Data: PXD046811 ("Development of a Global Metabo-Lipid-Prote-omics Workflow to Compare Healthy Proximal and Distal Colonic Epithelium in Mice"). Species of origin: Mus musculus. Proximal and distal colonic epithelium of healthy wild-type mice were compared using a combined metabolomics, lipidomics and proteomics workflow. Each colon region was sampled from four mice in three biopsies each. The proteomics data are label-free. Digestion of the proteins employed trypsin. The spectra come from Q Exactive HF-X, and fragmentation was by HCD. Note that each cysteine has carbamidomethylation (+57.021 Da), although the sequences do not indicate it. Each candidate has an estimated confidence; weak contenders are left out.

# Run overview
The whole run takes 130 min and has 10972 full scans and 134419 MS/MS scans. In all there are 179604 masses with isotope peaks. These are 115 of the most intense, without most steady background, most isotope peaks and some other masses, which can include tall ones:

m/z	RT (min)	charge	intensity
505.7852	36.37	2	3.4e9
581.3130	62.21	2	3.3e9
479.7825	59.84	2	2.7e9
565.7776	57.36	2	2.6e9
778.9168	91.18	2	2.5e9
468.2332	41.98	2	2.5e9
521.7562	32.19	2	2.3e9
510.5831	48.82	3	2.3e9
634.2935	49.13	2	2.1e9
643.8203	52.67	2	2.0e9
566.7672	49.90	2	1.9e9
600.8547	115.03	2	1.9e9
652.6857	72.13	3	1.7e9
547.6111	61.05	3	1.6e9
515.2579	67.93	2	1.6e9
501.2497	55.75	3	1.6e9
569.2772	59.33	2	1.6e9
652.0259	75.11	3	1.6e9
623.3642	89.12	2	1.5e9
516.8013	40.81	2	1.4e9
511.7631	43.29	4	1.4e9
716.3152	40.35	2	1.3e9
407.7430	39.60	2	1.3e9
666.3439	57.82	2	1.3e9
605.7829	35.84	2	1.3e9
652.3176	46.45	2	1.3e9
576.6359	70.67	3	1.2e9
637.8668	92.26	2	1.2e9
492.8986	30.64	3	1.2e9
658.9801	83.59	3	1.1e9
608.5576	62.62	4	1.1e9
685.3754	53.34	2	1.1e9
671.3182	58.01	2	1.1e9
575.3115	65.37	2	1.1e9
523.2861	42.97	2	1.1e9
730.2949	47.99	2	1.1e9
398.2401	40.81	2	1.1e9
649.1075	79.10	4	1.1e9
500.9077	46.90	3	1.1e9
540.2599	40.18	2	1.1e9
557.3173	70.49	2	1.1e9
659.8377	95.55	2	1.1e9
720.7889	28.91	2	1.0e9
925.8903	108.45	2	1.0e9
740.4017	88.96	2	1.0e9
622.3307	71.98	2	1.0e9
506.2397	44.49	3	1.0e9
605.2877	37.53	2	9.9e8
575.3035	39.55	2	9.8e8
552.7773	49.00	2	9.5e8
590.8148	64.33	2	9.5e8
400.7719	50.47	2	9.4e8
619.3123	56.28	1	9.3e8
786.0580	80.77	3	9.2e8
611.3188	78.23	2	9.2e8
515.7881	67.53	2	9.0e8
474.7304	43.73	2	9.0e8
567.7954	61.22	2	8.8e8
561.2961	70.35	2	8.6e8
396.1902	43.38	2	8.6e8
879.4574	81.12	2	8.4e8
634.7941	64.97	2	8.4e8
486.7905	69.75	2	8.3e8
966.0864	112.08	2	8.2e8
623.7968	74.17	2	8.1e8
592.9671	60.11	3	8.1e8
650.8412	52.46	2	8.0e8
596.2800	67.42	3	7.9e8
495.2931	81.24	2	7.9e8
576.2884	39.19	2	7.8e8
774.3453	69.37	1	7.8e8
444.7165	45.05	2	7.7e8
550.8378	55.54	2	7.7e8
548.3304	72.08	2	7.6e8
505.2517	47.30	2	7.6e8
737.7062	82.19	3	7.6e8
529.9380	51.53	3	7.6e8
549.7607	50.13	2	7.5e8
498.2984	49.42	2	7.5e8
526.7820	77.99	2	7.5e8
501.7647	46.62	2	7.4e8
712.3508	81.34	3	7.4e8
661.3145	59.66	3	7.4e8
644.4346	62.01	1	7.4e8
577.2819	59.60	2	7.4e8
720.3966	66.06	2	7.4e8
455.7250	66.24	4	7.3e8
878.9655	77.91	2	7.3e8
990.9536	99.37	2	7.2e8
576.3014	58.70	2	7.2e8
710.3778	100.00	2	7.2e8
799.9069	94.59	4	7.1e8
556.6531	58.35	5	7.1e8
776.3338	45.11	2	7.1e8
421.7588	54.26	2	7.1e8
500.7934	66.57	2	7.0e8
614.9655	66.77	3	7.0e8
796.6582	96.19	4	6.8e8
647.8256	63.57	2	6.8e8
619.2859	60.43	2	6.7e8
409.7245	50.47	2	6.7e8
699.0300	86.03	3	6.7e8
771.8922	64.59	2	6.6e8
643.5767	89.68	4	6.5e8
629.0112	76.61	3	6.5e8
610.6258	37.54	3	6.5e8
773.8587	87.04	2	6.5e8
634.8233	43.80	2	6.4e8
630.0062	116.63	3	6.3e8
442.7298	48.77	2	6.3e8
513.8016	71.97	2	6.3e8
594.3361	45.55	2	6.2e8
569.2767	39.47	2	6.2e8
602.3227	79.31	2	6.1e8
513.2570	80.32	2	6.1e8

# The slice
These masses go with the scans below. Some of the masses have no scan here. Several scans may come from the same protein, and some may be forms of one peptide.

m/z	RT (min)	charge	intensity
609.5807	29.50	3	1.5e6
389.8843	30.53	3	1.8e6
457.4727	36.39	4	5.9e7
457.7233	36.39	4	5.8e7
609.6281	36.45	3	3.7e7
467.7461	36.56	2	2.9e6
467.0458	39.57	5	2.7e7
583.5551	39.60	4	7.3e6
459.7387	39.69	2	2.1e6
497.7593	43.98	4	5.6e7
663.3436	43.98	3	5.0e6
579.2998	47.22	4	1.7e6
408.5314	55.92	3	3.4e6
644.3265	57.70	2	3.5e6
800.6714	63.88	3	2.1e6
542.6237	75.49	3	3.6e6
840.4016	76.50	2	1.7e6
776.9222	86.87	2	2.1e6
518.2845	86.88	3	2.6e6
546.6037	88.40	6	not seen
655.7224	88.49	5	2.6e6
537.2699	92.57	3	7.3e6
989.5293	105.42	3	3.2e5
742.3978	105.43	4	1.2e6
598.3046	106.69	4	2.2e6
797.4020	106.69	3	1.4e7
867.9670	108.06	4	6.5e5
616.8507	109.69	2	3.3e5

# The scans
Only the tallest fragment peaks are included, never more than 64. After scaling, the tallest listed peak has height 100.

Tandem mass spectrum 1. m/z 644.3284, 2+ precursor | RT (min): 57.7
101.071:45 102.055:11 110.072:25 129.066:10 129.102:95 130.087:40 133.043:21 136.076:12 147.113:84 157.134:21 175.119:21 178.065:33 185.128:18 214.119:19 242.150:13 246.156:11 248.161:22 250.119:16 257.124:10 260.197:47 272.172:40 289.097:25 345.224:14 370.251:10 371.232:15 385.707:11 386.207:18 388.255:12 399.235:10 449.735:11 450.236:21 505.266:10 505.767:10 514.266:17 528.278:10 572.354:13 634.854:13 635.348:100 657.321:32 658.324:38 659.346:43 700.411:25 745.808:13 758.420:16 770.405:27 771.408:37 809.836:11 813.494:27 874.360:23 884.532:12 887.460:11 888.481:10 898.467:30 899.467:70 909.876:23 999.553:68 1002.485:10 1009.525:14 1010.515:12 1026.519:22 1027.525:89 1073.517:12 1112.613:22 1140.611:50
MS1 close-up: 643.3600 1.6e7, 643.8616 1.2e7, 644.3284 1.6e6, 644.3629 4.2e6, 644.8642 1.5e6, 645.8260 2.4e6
Peak identities:
m/z 101.071: immonium Q
m/z 133.043: a1
m/z 175.119: y1
m/z 246.156: y2
m/z 289.097: b2
m/z 345.224: y3
m/z 572.354: y5
m/z 700.411: y6
m/z 813.494: y7
m/z 884.532: y8
m/z 999.553: y9
What it could be:
  CQN[+0.9840]ALQQVVAR (prob. 90%)

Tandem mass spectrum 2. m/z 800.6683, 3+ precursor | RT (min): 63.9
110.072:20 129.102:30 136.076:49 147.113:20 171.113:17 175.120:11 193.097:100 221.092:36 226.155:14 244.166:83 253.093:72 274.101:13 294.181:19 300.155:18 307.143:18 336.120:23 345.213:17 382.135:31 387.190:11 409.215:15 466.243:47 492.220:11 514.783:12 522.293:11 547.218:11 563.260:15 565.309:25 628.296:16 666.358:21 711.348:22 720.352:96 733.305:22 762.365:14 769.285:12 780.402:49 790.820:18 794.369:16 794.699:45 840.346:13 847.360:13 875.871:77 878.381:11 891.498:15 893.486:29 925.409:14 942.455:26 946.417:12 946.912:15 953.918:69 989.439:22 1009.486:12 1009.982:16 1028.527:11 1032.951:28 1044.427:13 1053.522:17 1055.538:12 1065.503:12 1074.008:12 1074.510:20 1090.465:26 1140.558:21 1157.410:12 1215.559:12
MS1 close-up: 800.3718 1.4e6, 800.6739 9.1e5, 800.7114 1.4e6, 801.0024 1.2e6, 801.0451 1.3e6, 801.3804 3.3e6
Peak identities:
m/z 129.102: y1-H2O
m/z 136.076: immonium Y
m/z 147.113: y1
m/z 193.097: a2
m/z 221.092: b2
m/z 274.101: internal DSA
m/z 307.143: y2
m/z 336.120: b3
m/z 492.220: y4
m/z 563.260: y5
m/z 733.305: y13++
m/z 790.820: y14++
m/z 847.360: y15++
m/z 875.871: y16++
m/z 878.381: y7
m/z 925.409: y17++
m/z 953.918: y18++
m/z 989.439: y19++
m/z 1032.951: y20++
m/z 1090.465: y21++
What it could be:
  GYDSAGVGLDGGN[+0.9840]DKDWEANACK (prob. 85%)

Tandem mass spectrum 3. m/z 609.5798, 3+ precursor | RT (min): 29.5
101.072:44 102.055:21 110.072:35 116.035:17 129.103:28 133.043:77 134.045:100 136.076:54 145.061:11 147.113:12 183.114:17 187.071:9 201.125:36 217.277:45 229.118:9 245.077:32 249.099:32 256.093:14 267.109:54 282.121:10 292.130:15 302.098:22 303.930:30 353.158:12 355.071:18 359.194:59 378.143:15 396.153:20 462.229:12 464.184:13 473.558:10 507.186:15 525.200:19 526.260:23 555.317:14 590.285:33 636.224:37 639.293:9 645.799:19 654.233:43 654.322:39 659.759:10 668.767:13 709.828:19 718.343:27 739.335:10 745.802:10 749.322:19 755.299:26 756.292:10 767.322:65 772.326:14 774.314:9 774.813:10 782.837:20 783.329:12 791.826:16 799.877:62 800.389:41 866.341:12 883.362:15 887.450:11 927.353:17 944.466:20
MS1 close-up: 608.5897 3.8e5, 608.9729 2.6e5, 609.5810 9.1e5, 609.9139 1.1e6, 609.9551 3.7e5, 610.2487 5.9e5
Peak identities:
m/z 101.072: immonium Q
m/z 102.055: a1
m/z 110.072: immonium H
m/z 116.035: y1-H2O
m/z 133.043: immonium C(cam)
m/z 134.045: y1
m/z 245.077: y2-NH3
m/z 249.099: b2-H2O
m/z 267.109: b2
m/z 282.121: internal SGH
m/z 302.098: y3-NH3
m/z 353.158: internal SGHA
m/z 378.143: b3-H2O
m/z 396.153: b3
m/z 464.184: b7++
m/z 507.186: b4-H2O
m/z 525.200: b4
m/z 636.224: b5-H2O
m/z 654.233: b5
m/z 659.759: b11-H2O++
m/z 668.767: b11++
m/z 745.802: b13-H2O++
m/z 755.299: y8-NH3
m/z 767.322: b6
m/z 772.326: y8
m/z 774.314: b14-H2O++
m/z 774.813: b14-NH3++
m/z 783.329: b14++
m/z 883.362: y9-NH3
m/z 927.353: b7
What it could be:
  EHEEELCQSGHATGQD (prob. 99%)
Likely co-fragmented peptide: GSEGSGTSPVPDK [z=2] - b2 145.061, y1 147.113, y3 359.194, y5 555.317, y9 887.450, y10 944.466

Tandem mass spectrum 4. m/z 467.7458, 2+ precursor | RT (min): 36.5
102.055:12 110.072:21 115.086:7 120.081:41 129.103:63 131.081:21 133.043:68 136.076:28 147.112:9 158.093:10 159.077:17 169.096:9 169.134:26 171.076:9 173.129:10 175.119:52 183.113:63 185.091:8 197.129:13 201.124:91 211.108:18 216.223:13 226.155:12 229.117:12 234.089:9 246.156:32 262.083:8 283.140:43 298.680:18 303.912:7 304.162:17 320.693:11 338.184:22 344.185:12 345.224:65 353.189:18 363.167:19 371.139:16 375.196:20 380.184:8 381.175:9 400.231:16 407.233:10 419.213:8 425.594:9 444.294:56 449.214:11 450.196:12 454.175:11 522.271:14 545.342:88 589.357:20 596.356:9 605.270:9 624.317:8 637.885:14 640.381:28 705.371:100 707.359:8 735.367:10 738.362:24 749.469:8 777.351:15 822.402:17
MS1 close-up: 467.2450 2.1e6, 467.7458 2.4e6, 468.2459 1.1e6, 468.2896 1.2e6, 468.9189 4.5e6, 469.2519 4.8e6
Peak identities:
m/z 102.055: a1
m/z 133.043: immonium C(cam)
m/z 158.093: y1-NH3
m/z 175.119: y1
m/z 201.124: a2
m/z 211.108: b2-H2O
m/z 229.117: b2
m/z 246.156: y2
m/z 344.185: y6-H2O++
m/z 345.224: y3
m/z 353.189: y6++
m/z 371.139: b3-H2O
m/z 444.294: y4
m/z 545.342: y5
m/z 705.371: y6
What it could be:
  EVCTVVAR as its M+1 isotope (prob. 90%)

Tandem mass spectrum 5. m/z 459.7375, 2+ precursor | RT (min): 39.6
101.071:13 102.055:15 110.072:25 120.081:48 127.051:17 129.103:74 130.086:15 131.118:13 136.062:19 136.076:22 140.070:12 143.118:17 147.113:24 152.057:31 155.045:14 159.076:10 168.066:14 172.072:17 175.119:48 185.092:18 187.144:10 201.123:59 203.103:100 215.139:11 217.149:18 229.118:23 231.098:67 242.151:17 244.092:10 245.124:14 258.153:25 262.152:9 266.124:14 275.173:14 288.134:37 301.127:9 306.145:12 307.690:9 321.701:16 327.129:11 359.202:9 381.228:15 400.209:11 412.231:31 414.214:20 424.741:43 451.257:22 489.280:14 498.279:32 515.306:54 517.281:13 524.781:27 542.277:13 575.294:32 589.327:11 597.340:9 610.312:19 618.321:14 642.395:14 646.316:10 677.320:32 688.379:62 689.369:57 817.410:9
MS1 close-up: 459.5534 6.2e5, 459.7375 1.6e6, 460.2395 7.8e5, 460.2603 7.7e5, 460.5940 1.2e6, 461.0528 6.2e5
Peak identities:
m/z 101.071: immonium Q
m/z 102.055: immonium E
m/z 110.072: immonium H
m/z 129.103: y1-H2O
m/z 130.086: y1-NH3
m/z 136.076: immonium Y
m/z 147.113: y1
m/z 203.103: a2
m/z 231.098: b2
m/z 275.173: y2
m/z 400.209: y6-H2O++
m/z 412.231: y3
m/z 414.214: internal LYH
m/z 542.277: internal LYHQ
m/z 575.294: y4
m/z 688.379: y5
What it could be:
  TELYHQK (prob. 99%)

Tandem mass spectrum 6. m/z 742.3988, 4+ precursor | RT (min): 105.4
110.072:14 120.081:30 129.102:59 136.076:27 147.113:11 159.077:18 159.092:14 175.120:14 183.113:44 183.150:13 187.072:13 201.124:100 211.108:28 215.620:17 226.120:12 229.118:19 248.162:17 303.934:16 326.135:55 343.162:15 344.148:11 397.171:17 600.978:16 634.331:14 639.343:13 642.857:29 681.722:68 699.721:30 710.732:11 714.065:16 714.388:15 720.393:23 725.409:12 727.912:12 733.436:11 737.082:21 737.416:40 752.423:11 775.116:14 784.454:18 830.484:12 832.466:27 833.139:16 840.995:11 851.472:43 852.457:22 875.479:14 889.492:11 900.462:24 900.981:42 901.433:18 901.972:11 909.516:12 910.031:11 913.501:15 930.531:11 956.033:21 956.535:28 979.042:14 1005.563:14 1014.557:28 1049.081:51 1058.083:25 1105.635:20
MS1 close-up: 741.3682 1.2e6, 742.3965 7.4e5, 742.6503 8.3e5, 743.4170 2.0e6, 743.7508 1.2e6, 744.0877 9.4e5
Peak identities:
m/z 110.072: immonium H
m/z 129.102: y1-H2O
m/z 147.113: y1
m/z 201.124: a2
m/z 211.108: b2-H2O
m/z 229.118: b2
m/z 248.162: y2
m/z 326.135: b3-H2O
m/z 343.162: internal LND
m/z 344.148: b3
m/z 397.171: b4-H2O
m/z 699.721: y19+++
m/z 737.416: y20+++
m/z 775.116: y21+++
m/z 832.466: y23+++
m/z 851.472: y24+++
m/z 913.501: y26+++
m/z 956.033: y17++
m/z 956.535: y17++ 13C
m/z 1005.563: y18++
m/z 1049.081: y19++
m/z 1105.635: y20++
What it could be:
  EVDAGGDLISVSHLNDSDKLQLLSLVTK (prob. 90%)

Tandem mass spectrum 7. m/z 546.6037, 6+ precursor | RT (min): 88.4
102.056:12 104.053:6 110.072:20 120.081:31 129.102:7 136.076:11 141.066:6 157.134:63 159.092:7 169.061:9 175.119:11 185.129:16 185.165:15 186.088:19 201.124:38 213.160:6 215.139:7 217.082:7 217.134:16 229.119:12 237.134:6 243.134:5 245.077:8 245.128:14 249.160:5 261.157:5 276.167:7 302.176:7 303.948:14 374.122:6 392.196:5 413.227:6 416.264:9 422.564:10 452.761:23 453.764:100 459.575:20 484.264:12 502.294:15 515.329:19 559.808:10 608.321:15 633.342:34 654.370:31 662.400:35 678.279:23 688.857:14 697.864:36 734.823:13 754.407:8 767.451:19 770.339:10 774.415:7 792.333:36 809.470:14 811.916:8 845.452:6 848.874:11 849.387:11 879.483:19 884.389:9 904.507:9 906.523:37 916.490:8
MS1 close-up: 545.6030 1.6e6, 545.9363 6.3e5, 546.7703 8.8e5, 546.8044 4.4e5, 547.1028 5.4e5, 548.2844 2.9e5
Peak identities:
m/z 102.056: immonium E
m/z 104.053: immonium M
m/z 110.072: immonium H
m/z 120.081: immonium F
m/z 157.134: a2
m/z 175.119: y1
m/z 185.129: b2
m/z 276.167: y2
m/z 302.176: y8+++
m/z 374.122: internal DEE
m/z 413.227: y3
m/z 422.564: y11+++
m/z 452.761: y8++
m/z 484.264: y4
m/z 502.294: y9++
m/z 559.808: y10++
m/z 633.342: y11++
m/z 654.370: y6
m/z 688.857: y12-H2O++
m/z 697.864: y12++
m/z 754.407: y13++
m/z 767.451: y7
m/z 770.339: b13++
m/z 811.916: y14++
m/z 884.389: b15++
m/z 904.507: y8
What it could be:
  ALDEEVHKQQDMDLDIEFDVHLGIAHTR (prob. 99%)

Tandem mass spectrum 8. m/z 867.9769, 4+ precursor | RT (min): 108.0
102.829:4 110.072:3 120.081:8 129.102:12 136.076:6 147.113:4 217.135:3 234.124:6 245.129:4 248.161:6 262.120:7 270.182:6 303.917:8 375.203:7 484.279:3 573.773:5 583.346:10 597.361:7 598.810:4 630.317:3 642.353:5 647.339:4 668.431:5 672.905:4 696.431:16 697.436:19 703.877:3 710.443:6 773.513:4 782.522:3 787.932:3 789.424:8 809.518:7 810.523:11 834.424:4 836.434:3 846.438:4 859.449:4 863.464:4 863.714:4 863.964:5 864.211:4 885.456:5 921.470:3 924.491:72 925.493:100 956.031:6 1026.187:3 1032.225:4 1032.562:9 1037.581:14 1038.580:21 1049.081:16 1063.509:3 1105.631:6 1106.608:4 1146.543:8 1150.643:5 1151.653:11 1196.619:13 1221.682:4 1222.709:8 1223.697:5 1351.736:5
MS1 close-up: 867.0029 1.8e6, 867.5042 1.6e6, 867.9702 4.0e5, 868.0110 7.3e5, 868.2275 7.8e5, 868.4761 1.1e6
Relative to scan 6, the neutral mass is about 502.31 Da heavier. The peaks in common include scan 6's y1, y2, y17++, y19++ and y20++.
Peak identities:
m/z 110.072: immonium H
m/z 120.081: immonium F
m/z 129.102: y1-H2O
m/z 147.113: y1
m/z 234.124: a2
m/z 248.161: y2
m/z 262.120: b2
m/z 375.203: b3
m/z 573.773: b11++
m/z 630.317: b12++
m/z 672.905: y12++
m/z 773.513: y7
m/z 846.438: b7
m/z 863.464: precursor-H2O++++
m/z 863.714: precursor-NH3++++
m/z 863.964: precursor-NH3++++ 13C
m/z 864.211: precursor-NH3++++ 13C2
m/z 956.031: y17++
m/z 1032.225: y29+++
m/z 1032.562: y29+++ 13C
m/z 1049.081: y19++
m/z 1105.631: y20++
m/z 1146.543: b11
What it could be:
  NFLKEVDAGGDLISVSHLNDSDKLQLLSLVTK (prob. 90%)
Likely co-fragmented peptide: VGLLEALLPGQPEAVAR [z=2] - b3 270.182, b6 583.346, y6 642.353, b7 696.431, b8 809.518, y9 924.491, y10 1037.581

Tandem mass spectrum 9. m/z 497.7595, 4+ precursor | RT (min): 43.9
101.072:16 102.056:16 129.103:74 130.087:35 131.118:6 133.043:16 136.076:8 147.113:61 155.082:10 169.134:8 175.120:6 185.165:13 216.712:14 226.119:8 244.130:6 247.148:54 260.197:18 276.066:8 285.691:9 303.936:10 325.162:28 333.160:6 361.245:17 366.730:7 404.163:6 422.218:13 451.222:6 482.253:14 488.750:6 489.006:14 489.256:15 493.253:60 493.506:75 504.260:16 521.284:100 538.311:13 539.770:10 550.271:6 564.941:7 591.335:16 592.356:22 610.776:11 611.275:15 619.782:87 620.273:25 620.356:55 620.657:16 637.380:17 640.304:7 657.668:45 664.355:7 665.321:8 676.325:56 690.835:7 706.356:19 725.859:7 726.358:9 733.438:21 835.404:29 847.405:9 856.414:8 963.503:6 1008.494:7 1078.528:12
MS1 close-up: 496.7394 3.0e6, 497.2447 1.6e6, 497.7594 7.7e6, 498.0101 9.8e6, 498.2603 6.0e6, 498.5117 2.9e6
Peak identities:
m/z 101.072: a1
m/z 102.056: immonium E
m/z 129.103: y1-H2O
m/z 130.087: y1-NH3
m/z 133.043: immonium C(cam)
m/z 147.113: y1
m/z 244.130: internal DK
m/z 260.197: y2
m/z 276.066: internal CD
m/z 325.162: b3-NH3
m/z 361.245: y3
m/z 366.730: b7-H2O++
m/z 404.163: internal CDK
m/z 422.218: b4-NH3
m/z 451.222: y11+++
m/z 482.253: y8++
m/z 493.253: precursor-H2O++++
m/z 493.506: precursor-NH3++++
m/z 504.260: b9-H2O++
m/z 521.284: b5-NH3
m/z 538.311: b5
m/z 539.770: y9++
m/z 591.335: y5
m/z 610.776: y10-H2O++
m/z 611.275: y10-NH3++
m/z 619.782: y10++
m/z 620.356: b6-NH3
m/z 620.657: y16+++
m/z 637.380: b6
m/z 676.325: y11++
m/z 690.835: b12-NH3++
m/z 706.356: y6
m/z 725.859: y12++
m/z 726.358: y12++ 13C
m/z 733.438: b7-NH3
m/z 835.404: y7
m/z 963.503: y8
m/z 1008.494: b9-NH3
m/z 1078.528: y9
What it could be:
  QGRPVVICDKEDTETIK (prob. 99%)

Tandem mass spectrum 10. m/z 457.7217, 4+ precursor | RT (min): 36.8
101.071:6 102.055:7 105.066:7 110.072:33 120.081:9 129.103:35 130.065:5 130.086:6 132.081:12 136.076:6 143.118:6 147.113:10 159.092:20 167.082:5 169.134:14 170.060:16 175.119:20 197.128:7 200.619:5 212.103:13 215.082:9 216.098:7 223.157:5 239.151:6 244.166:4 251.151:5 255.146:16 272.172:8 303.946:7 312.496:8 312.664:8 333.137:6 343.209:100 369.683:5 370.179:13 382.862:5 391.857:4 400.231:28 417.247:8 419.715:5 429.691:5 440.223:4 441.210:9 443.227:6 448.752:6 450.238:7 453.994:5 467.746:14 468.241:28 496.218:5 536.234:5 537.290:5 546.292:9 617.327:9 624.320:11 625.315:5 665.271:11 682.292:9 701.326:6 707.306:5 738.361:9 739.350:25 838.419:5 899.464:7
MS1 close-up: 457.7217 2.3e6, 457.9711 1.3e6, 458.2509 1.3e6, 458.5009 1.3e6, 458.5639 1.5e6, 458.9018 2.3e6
Peak identities:
m/z 101.071: immonium Q
m/z 102.055: immonium E
m/z 110.072: immonium H
m/z 159.092: immonium W
m/z 175.119: y1
m/z 200.619: y3++
m/z 312.496: y8+++
m/z 312.664: y5++
m/z 370.179: y6++
m/z 382.862: y10+++
m/z 400.231: y3
m/z 419.715: y7++
m/z 468.241: y8++
m/z 537.290: y4
m/z 624.320: y5
m/z 682.292: b6
m/z 739.350: y6
m/z 838.419: y7
What it could be:
  WATHGEPNPVN[+0.9840]SHPQR (prob. 98%)

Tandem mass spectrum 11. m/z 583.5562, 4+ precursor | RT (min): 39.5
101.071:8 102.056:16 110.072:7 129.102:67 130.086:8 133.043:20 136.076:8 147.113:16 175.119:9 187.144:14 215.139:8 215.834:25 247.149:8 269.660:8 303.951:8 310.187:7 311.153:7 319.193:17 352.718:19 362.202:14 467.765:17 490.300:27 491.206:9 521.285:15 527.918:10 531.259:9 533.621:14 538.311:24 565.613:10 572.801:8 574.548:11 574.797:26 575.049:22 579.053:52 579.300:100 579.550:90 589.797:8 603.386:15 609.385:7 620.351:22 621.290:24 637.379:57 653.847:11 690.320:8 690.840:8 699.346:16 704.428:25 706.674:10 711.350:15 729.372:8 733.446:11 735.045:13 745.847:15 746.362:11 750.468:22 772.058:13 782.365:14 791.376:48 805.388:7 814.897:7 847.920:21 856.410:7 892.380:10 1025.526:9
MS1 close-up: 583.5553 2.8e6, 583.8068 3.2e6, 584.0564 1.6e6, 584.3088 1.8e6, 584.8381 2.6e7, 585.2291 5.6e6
Against scan 9, the neutral mass is about 343.19 Da heavier. The peaks in common include that scan's b5, b6 and y1. Moved by the same mass, divided by the ion's charge: that scan's y2 to 603.386 (y5 here), y3 to 704.428 (y6 here), y8++ to 653.847 (y11++ here), y9++ to 711.350 (y12++ here), y10++ to 791.376 (y13++ here).
Peak identities:
m/z 101.071: a1
m/z 102.056: immonium E
m/z 129.102: y1-H2O
m/z 130.086: y1-NH3
m/z 133.043: immonium C(cam)
m/z 147.113: y1
m/z 187.144: internal TI-CO
m/z 215.139: internal TI
m/z 269.660: b5++
m/z 310.187: b6-H2O++
m/z 319.193: b6++
m/z 352.718: y6++
m/z 362.202: y3
m/z 467.765: y8++
m/z 490.300: y4
m/z 521.285: b5-NH3
m/z 527.918: y13+++
m/z 538.311: b5
m/z 565.613: y14+++
m/z 579.053: precursor-H2O++++
m/z 579.300: precursor-NH3++++
m/z 579.550: precursor-NH3++++ 13C
m/z 589.797: y10++
m/z 603.386: y5
m/z 609.385: a6
m/z 620.351: b6-NH3
m/z 637.379: b6
m/z 653.847: y11++
m/z 690.840: b12-NH3++
m/z 699.346: b12++
m/z 704.428: y6
m/z 711.350: y12++
m/z 733.446: b7-NH3
m/z 735.045: y19+++
m/z 750.468: b7
m/z 782.365: y13-H2O++
m/z 791.376: y13++
m/z 805.388: b14-H2O++
m/z 847.920: y14++
m/z 856.410: b15-NH3++
m/z 1025.526: b9
What it could be:
  QGRPVVICDKEDTETIKNTK (prob. 99%)

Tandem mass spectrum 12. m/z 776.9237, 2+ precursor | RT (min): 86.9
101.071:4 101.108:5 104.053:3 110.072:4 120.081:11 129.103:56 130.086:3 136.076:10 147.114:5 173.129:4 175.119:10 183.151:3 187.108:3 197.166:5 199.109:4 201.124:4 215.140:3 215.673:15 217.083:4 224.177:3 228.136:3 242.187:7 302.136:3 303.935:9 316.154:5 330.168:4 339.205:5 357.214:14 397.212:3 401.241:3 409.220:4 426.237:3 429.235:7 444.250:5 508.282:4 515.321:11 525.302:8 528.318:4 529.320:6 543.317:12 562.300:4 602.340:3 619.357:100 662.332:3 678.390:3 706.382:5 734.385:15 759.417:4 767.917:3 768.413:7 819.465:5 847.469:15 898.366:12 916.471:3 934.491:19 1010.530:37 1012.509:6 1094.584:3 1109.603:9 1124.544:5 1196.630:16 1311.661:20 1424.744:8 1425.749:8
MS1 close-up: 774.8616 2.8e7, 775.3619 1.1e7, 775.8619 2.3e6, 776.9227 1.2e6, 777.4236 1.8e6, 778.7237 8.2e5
Peak identities:
m/z 101.108: a1
m/z 136.076: immonium Y
m/z 175.119: y1
m/z 187.108: internal SV
m/z 224.177: b2-H2O
m/z 242.187: b2
m/z 302.136: internal DSV
m/z 316.154: internal LDS
m/z 339.205: b3-H2O
m/z 357.214: b3
m/z 397.212: internal DPLA
m/z 409.220: y3
m/z 426.237: b4-H2O
m/z 444.250: b4
m/z 515.321: a5
m/z 525.302: b5-H2O
m/z 543.317: b5
m/z 619.357: y5
m/z 706.382: b6
m/z 734.385: y6
m/z 767.917: precursor-H2O++
m/z 768.413: precursor-NH3++
m/z 819.465: b7
m/z 847.469: y7
m/z 916.471: b8-H2O
m/z 934.491: b8
m/z 1010.530: y8
m/z 1109.603: y9
m/z 1196.630: y10
m/z 1311.661: y11
m/z 1424.744: y12
m/z 1425.749: y12 13C
What it could be:
  KLDSVYLDPLAYR (prob. 99%)

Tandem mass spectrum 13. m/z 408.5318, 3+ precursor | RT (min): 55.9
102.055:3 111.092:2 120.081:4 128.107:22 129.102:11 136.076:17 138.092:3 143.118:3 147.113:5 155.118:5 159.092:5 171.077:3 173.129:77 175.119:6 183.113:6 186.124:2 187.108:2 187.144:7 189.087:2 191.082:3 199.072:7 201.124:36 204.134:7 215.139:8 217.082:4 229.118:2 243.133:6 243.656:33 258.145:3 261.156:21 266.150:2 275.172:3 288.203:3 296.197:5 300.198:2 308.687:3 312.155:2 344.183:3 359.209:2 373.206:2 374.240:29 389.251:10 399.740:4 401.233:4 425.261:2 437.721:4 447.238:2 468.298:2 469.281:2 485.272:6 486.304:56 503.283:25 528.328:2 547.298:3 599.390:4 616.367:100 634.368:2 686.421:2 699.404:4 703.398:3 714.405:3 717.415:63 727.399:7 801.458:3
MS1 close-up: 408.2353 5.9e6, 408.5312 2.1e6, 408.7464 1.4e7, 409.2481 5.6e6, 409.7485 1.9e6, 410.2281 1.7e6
Peak identities:
m/z 129.102: y1-H2O
m/z 136.076: immonium Y
m/z 147.113: y1
m/z 159.092: immonium W
m/z 437.721: y6++
m/z 528.328: y4
m/z 714.405: y5
What it could be:
  YWCWQRPK (prob. 90%)

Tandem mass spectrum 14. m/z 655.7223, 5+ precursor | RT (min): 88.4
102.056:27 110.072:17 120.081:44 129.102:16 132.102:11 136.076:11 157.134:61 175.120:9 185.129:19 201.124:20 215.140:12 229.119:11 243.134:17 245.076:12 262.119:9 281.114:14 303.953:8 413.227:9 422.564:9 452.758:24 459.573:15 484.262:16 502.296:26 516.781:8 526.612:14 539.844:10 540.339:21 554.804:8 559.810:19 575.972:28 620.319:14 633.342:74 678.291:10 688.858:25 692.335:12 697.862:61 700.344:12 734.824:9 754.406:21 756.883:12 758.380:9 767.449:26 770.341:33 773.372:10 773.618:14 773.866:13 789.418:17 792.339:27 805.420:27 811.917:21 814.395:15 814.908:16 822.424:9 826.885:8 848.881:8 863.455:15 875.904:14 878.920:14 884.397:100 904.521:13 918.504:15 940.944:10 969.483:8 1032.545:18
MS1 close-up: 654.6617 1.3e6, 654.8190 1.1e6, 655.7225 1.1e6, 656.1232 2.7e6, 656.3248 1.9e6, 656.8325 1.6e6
Same neutral mass as scan 7, in a different charge state and at about the same time. The peaks in common include that scan's y8++, y9++, y10++, y11++, y11+++, y12++, y13++ and y14++.
Peak identities:
m/z 102.056: immonium E
m/z 110.072: immonium H
m/z 120.081: immonium F
m/z 157.134: a2
m/z 175.120: y1
m/z 185.129: b2
m/z 201.124: internal LD-CO
m/z 215.140: internal IE-CO
m/z 229.119: internal LD
m/z 243.134: internal IE
m/z 245.076: internal DE
m/z 413.227: y3
m/z 422.564: y11+++
m/z 452.758: y8++
m/z 484.262: y4
m/z 502.296: y9++
m/z 559.810: y10++
m/z 633.342: y11++
m/z 688.858: y12-H2O++
m/z 697.862: y12++
m/z 754.406: y13++
m/z 767.449: y7
m/z 770.341: b13++
m/z 811.917: y14++
m/z 826.885: b14++
m/z 884.397: b15++
m/z 904.521: y8
m/z 940.944: b16++
What it could be:
  ALDEEVHKQQDMDLDIEFDVHLGIAHTR (prob. 90%)

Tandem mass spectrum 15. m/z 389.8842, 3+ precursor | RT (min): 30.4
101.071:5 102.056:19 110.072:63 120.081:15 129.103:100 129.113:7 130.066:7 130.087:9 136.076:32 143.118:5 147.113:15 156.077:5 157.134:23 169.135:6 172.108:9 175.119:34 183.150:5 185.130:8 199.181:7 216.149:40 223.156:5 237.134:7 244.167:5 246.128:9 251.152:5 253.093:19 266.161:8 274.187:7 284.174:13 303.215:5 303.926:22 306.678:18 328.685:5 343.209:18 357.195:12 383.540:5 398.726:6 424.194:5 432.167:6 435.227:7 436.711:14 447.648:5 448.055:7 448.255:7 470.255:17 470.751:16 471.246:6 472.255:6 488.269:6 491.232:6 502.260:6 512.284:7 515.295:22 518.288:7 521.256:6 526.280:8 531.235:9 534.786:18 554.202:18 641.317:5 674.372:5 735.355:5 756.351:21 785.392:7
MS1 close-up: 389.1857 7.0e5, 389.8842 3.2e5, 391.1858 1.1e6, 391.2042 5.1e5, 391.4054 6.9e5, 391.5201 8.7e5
Peak identities:
m/z 102.056: immonium E
m/z 110.072: immonium H
m/z 129.103: y1-H2O
m/z 130.087: y1-NH3
m/z 147.113: y1
m/z 266.161: y2-H2O
m/z 284.174: y2
m/z 328.685: b6++
m/z 435.227: y7++
m/z 502.260: b9-H2O++
m/z 512.284: y4
m/z 526.280: y9-NH3++
m/z 534.786: y9++
m/z 641.317: y5
m/z 756.351: y6
m/z 785.392: b7
What it could be:
  VKALDEEVHK (prob. 99%)

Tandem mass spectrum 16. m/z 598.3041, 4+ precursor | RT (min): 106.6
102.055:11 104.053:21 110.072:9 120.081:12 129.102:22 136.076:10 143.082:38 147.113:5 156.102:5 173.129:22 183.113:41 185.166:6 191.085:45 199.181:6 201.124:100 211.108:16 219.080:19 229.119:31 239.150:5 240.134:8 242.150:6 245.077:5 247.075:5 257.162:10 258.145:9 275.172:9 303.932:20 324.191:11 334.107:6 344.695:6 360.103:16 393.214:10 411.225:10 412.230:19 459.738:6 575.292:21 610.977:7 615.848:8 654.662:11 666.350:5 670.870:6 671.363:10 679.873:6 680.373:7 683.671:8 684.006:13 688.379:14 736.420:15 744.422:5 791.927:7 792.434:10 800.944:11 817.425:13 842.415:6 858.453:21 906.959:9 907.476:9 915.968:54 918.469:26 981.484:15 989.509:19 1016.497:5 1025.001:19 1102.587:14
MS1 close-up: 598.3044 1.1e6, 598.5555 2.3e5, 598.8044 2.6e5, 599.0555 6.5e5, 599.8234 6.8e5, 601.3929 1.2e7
Compared with scan 5, this peptide measures about 1471.73 Da heavier. Shared peaks include that scan's y1, y2, y3, y4 and y5.
Peak identities:
m/z 102.055: a1
m/z 104.053: immonium M
m/z 110.072: immonium H
m/z 129.102: y1-H2O
m/z 136.076: immonium Y
m/z 147.113: y1
m/z 191.085: internal SM-CO
m/z 201.124: a2
m/z 211.108: b2-H2O
m/z 219.080: internal SM
m/z 229.119: b2
m/z 242.150: internal IQ
m/z 245.077: internal DE
m/z 247.075: internal MD
m/z 257.162: y2-H2O
m/z 258.145: y2-NH3
m/z 275.172: y2
m/z 324.191: b3-H2O
m/z 334.107: internal SMD
m/z 344.695: y5++
m/z 360.103: internal DDE
m/z 411.225: b4-H2O
m/z 412.230: y3
m/z 459.738: y7++
m/z 575.292: y4
m/z 610.977: y15+++
m/z 615.848: y10++
m/z 654.662: y16+++
m/z 670.870: y11-H2O++
m/z 671.363: y5-NH3
m/z 679.873: y11++
m/z 680.373: y11++ 13C
m/z 683.671: y17+++
m/z 684.006: y17+++ 13C
m/z 688.379: y5
m/z 736.420: y12++
m/z 791.927: y13-H2O++
m/z 792.434: y13-NH3++
m/z 800.944: y13++
m/z 817.425: y6
m/z 858.453: y14++
m/z 906.959: y15-H2O++
m/z 915.968: y15++
m/z 918.469: y7
m/z 981.484: y16++
m/z 989.509: y8
m/z 1016.497: y17-NH3++
m/z 1025.001: y17++
m/z 1102.587: y9
What it could be:
  EVLSMDDEIQKLATELYHQK (prob. 99%)

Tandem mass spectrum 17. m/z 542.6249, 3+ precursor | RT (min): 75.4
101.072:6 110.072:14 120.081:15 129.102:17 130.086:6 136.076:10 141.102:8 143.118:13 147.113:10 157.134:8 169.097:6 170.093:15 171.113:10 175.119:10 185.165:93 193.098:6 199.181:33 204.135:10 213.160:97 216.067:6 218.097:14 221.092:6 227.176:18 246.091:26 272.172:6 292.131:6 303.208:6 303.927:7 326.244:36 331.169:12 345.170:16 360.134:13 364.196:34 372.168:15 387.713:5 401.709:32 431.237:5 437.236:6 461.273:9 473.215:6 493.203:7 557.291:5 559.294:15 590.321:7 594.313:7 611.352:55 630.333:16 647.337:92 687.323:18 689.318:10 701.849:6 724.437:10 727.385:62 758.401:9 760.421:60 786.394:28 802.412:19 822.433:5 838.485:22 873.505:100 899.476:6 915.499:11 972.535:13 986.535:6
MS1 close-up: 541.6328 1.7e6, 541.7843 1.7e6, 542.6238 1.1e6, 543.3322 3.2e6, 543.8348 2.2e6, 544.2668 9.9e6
Peak identities:
m/z 101.072: immonium Q
m/z 110.072: immonium H
m/z 120.081: immonium F
m/z 175.119: y1
m/z 364.196: y6++
m/z 372.168: b3
m/z 431.237: y3
m/z 559.294: y4
m/z 630.333: y5
m/z 687.323: b6
m/z 727.385: y6
m/z 758.401: a7
m/z 786.394: b7
m/z 899.476: b8
What it could be:
  SFHPFAVLPAQQQR (prob. 99%)

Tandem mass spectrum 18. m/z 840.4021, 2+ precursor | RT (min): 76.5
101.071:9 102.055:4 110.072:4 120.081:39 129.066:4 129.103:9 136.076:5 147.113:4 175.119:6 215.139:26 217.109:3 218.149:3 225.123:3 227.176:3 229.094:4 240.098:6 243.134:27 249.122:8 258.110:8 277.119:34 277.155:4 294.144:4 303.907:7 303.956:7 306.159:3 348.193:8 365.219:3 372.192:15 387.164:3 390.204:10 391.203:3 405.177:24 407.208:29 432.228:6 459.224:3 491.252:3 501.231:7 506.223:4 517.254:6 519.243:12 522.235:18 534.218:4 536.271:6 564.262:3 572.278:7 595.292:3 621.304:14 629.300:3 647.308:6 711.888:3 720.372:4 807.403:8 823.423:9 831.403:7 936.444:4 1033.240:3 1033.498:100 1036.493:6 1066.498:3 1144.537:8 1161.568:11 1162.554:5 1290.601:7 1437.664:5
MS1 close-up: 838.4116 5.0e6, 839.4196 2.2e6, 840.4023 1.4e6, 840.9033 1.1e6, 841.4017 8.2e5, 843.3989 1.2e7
Peak identities:
m/z 101.071: immonium Q
m/z 102.055: a1
m/z 120.081: immonium F
m/z 175.119: y1
m/z 215.139: a2
m/z 225.123: b2-H2O
m/z 240.098: internal EQ-H2O
m/z 243.134: b2
m/z 249.122: internal FE-CO
m/z 258.110: internal EQ
m/z 277.119: internal FE
m/z 306.159: y2
m/z 372.192: b3-H2O
m/z 387.164: internal FEQ-H2O
m/z 390.204: b3
m/z 405.177: internal FEQ
m/z 407.208: y3
m/z 491.252: a4
m/z 501.231: b4-H2O
m/z 517.254: y9++
m/z 519.243: b4
m/z 522.235: y4
m/z 572.278: y10-H2O++
m/z 621.304: y5
m/z 629.300: b5-H2O
m/z 647.308: b5
m/z 720.372: y6
m/z 807.403: y7
m/z 831.403: precursor-H2O++
m/z 936.444: y8
m/z 1033.498: y9
m/z 1144.537: y10-NH3
m/z 1161.568: y10
m/z 1290.601: y11
m/z 1437.664: y12
What it could be:
  EIFEQPESVVN[+0.9840]TMR (prob. 99%)

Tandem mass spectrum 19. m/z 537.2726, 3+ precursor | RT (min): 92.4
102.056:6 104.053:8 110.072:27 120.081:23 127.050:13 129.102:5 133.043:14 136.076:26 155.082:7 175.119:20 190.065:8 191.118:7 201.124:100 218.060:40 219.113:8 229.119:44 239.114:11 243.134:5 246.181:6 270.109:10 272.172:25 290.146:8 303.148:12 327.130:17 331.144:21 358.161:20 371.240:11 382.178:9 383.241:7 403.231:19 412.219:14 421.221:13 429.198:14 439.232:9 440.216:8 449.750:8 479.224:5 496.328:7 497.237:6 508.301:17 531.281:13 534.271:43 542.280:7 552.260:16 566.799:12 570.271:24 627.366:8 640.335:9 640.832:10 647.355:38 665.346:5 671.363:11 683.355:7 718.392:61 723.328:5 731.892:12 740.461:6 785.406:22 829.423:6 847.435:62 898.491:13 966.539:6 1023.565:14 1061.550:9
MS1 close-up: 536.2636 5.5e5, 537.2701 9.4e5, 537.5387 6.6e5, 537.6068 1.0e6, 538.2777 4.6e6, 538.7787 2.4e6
Peak identities:
m/z 110.072: immonium H
m/z 120.081: immonium F
m/z 133.043: a1
m/z 136.076: immonium Y
m/z 175.119: y1
m/z 190.065: a2
m/z 218.060: b2
m/z 272.172: y2
m/z 303.148: a3
m/z 331.144: b3
m/z 371.240: y3
m/z 382.178: internal FAY
m/z 449.750: y7++
m/z 508.301: y4
m/z 531.281: y8++
m/z 566.799: y9++
m/z 640.335: y10++
m/z 640.832: y10++ 13C
m/z 671.363: y5
m/z 785.406: y6
m/z 898.491: y7
m/z 1061.550: y8
What it could be:
  CGIFAYLNYHVPR (prob. 99%)
Likely co-fragmented peptide: HTVTMIPGDGIGPELMLHVK [z=4] - b2 239.114, y2 246.181, y3 383.241, b4 439.232, y4 496.328, b5 570.271, y5 627.366, b6 683.355, y8 966.539, y9 1023.565

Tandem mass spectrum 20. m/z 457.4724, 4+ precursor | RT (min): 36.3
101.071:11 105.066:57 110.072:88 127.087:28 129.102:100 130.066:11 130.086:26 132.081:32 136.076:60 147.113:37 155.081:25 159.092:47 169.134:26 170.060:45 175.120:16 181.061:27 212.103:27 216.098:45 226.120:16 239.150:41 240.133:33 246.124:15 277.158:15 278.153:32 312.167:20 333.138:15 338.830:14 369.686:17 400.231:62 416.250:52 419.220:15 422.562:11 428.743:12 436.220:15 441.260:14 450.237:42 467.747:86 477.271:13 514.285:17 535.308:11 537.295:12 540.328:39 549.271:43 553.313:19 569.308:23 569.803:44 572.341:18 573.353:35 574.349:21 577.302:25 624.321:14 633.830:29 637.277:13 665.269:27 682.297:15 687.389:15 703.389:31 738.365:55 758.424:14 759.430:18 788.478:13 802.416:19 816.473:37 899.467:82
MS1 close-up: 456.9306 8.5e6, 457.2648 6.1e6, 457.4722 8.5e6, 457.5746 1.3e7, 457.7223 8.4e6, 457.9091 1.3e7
Against scan 10, this peptide measures about 1.00 Da lighter. The peaks in common include scan 10's b6, y1, y3, y4 and y5. Shifted by that mass, divided by the ion's charge: scan 10's y6 to 738.365, y6++ to 369.686, y7++ to 419.220, y8++ to 467.747, y8+++ to 312.167.
Peak identities:
m/z 101.071: immonium Q
m/z 110.072: immonium H
m/z 159.092: immonium W
m/z 175.120: y1
m/z 312.167: y8+++
m/z 369.686: y6++
m/z 400.231: y3
m/z 419.220: y7++
m/z 467.747: y8++
m/z 537.295: y4
m/z 624.321: y5
m/z 682.297: b6
m/z 738.365: y6
What it could be:
  WATHGEPNPVNSHPQR (prob. 99%)
Likely co-fragmented peptide: IRGNVYIHPTAK [z=3] - y1 147.113, y4 416.250, b4 441.260, b5 540.328, y5 553.313, b6 703.389, b7 816.473

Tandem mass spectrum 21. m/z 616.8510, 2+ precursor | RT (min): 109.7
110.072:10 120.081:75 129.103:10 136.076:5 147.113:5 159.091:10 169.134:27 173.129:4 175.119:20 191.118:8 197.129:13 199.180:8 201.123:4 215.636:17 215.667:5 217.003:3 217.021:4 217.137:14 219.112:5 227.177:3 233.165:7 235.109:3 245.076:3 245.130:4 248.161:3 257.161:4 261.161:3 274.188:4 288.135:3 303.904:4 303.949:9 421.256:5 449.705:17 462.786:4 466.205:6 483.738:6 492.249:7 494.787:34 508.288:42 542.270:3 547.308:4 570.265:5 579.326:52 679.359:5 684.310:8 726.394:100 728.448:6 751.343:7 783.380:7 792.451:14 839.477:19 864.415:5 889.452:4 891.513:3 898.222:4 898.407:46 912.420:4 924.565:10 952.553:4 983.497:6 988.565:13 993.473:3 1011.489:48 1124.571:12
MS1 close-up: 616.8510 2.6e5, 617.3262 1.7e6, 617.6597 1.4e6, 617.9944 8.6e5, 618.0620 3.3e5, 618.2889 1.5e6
Peak identities:
m/z 175.119: y1
m/z 217.137: a2
m/z 245.130: b2
m/z 462.786: y8-CH4SO++
m/z 494.787: y8++
m/z 679.359: y5
m/z 728.448: y6-CH4SO
m/z 792.451: y6
m/z 891.513: y7
m/z 924.565: y8-CH4SO
m/z 988.565: y8
What it could be:
  LMPVIM[+15.9949]IIMR (prob. 65%)
  LMPVIMIIM[+15.9949]R (prob. 25%)
Likely co-fragmented peptide: FGVEHNVDIIFASFVR [z=3] - y2 274.188, y3 421.256, y4 508.288, b5 570.265, y5 579.326, b6 684.310, y6 726.394, b7 783.380, y7 839.477, b8 898.407, y8 952.553, b9 1011.489, b10 1124.571

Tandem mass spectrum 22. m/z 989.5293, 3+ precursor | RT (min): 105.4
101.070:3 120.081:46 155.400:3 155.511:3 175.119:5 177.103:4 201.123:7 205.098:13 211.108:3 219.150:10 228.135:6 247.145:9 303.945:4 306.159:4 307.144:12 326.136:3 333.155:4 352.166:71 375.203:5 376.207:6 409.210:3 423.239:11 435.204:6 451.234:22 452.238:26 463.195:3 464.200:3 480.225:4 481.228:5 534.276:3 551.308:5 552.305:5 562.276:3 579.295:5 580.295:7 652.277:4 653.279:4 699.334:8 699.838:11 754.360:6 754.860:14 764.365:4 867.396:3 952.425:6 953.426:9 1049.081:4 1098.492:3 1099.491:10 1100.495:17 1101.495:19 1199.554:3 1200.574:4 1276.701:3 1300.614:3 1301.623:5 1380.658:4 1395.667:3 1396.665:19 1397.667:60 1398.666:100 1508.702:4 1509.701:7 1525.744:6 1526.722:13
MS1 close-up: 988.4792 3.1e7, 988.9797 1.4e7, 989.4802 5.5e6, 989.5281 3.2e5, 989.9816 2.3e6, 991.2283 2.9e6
Peak identities:
m/z 101.070: immonium Q
m/z 201.123: a2
m/z 211.108: b2-H2O
m/z 326.136: b3-H2O
m/z 754.360: b15++
m/z 1049.081: y19++
m/z 1276.701: y24++
What it could be:
  EVDAGGDLISVSHLNDSDKLQLLSLVTK (prob. 60%)

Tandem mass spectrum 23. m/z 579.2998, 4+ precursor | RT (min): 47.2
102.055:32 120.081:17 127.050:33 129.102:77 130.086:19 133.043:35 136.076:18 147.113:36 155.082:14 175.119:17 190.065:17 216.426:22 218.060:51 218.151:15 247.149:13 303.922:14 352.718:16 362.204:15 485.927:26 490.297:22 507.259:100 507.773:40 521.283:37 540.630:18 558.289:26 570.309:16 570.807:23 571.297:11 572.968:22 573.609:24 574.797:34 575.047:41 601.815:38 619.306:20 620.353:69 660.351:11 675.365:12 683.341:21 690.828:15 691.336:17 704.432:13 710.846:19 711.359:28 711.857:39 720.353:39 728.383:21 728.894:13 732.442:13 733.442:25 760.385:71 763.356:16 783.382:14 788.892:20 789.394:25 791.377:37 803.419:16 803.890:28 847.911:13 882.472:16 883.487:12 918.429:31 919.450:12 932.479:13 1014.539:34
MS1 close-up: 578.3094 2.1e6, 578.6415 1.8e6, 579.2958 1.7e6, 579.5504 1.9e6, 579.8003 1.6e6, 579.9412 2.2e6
Compared with scan 11, this peptide measures about 17.03 Da lighter. The peaks in common include that scan's y1, y3, y4, y6, y6++, y12++, y13++ and y14++. Shifted by that mass, divided by the ion's charge: that scan's b5 to 521.283, b6 to 620.353, b7 to 733.442, b12++ to 690.828.
Peak identities:
m/z 102.055: immonium E
m/z 129.102: y1-H2O
m/z 130.086: y1-NH3
m/z 133.043: immonium C(cam)
m/z 147.113: y1
m/z 352.718: y6++
m/z 362.204: y3
m/z 490.297: y4
m/z 521.283: b5
m/z 574.797: precursor-H2O++++
m/z 575.047: precursor-NH3++++
m/z 620.353: b6
m/z 690.828: b12++
m/z 691.336: b12++ 13C
m/z 704.432: y6
m/z 711.359: y12++
m/z 711.857: y12++ 13C
m/z 733.442: b7
m/z 791.377: y13++
m/z 847.911: y14++
What it could be:
  [-17.0265]-QGRPVVICDKEDTETIKNTK (prob. 90%)

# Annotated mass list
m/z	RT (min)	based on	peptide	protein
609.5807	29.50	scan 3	EHEEELCQSGHATGQD	Gsdme
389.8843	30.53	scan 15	VKALDEEVHK	Gfpt1
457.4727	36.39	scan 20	WATHGEPNPVNSHPQR	Gfpt1
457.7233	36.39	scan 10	WATHGEPNPVN[+0.9840]SHPQR	Gfpt1
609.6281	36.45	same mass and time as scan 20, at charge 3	WATHGEPNPVNSHPQR	Gfpt1
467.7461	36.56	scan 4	EVCTVVAR as its M+1 isotope	-
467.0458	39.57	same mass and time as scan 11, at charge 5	QGRPVVICDKEDTETIKNTK	Gfpt1
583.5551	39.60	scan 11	QGRPVVICDKEDTETIKNTK	Gfpt1
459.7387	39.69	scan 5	TELYHQK	Gfpt1
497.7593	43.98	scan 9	QGRPVVICDKEDTETIK	Gfpt1
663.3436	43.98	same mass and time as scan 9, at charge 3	QGRPVVICDKEDTETIK	Gfpt1
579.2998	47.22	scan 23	[-17.0265]-QGRPVVICDKEDTETIKNTK	Gfpt1
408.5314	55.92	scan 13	YWCWQRPK	Gsdme
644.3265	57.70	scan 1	CQN[+0.9840]ALQQVVAR	Gfpt1
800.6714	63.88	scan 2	GYDSAGVGLDGGN[+0.9840]DKDWEANACK	Gfpt1
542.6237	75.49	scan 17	SFHPFAVLPAQQQR	Gsdme
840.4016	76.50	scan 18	EIFEQPESVVN[+0.9840]TMR	Gfpt1
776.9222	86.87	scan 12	KLDSVYLDPLAYR	Gsdme
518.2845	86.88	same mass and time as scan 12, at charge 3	KLDSVYLDPLAYR	Gsdme
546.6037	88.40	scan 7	ALDEEVHKQQDMDLDIEFDVHLGIAHTR	Gfpt1
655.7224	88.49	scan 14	ALDEEVHKQQDMDLDIEFDVHLGIAHTR	Gfpt1
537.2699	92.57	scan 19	CGIFAYLNYHVPR	Gfpt1
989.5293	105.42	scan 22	EVDAGGDLISVSHLNDSDKLQLLSLVTK (uncertain)	Gsdme, if the peptide is right
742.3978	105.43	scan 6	EVDAGGDLISVSHLNDSDKLQLLSLVTK	Gsdme
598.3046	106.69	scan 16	EVLSMDDEIQKLATELYHQK	Gfpt1
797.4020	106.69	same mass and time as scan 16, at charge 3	EVLSMDDEIQKLATELYHQK	Gfpt1
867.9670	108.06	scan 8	NFLKEVDAGGDLISVSHLNDSDKLQLLSLVTK	Gsdme
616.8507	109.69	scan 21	LMPVIM[+15.9949]IIMR (site uncertain)	Gfpt1

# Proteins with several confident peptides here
- Scans 1, 2, 5, 7, 9, 10, 11, 14, 15, 16, 18, 19, 20, 21 and 23: 12 peptides of Glutamine--fructose-6-phosphate aminotransferase [isomerizing] 1 (Gfpt1, P47856). These scans cover residues 2-14, 34-56, 66-111, 344-357, 535-554, 602-611 and 618-648 of its 697 residues.
- Scans 3, 6, 8, 12, 13 and 17: 6 peptides of Gasdermin-E (Gsdme, Q9Z2D3). These scans cover residues 8-39, 43-50, 249-261, 295-308 and 497-512 of its 512 residues. Scan 22 may belong here too.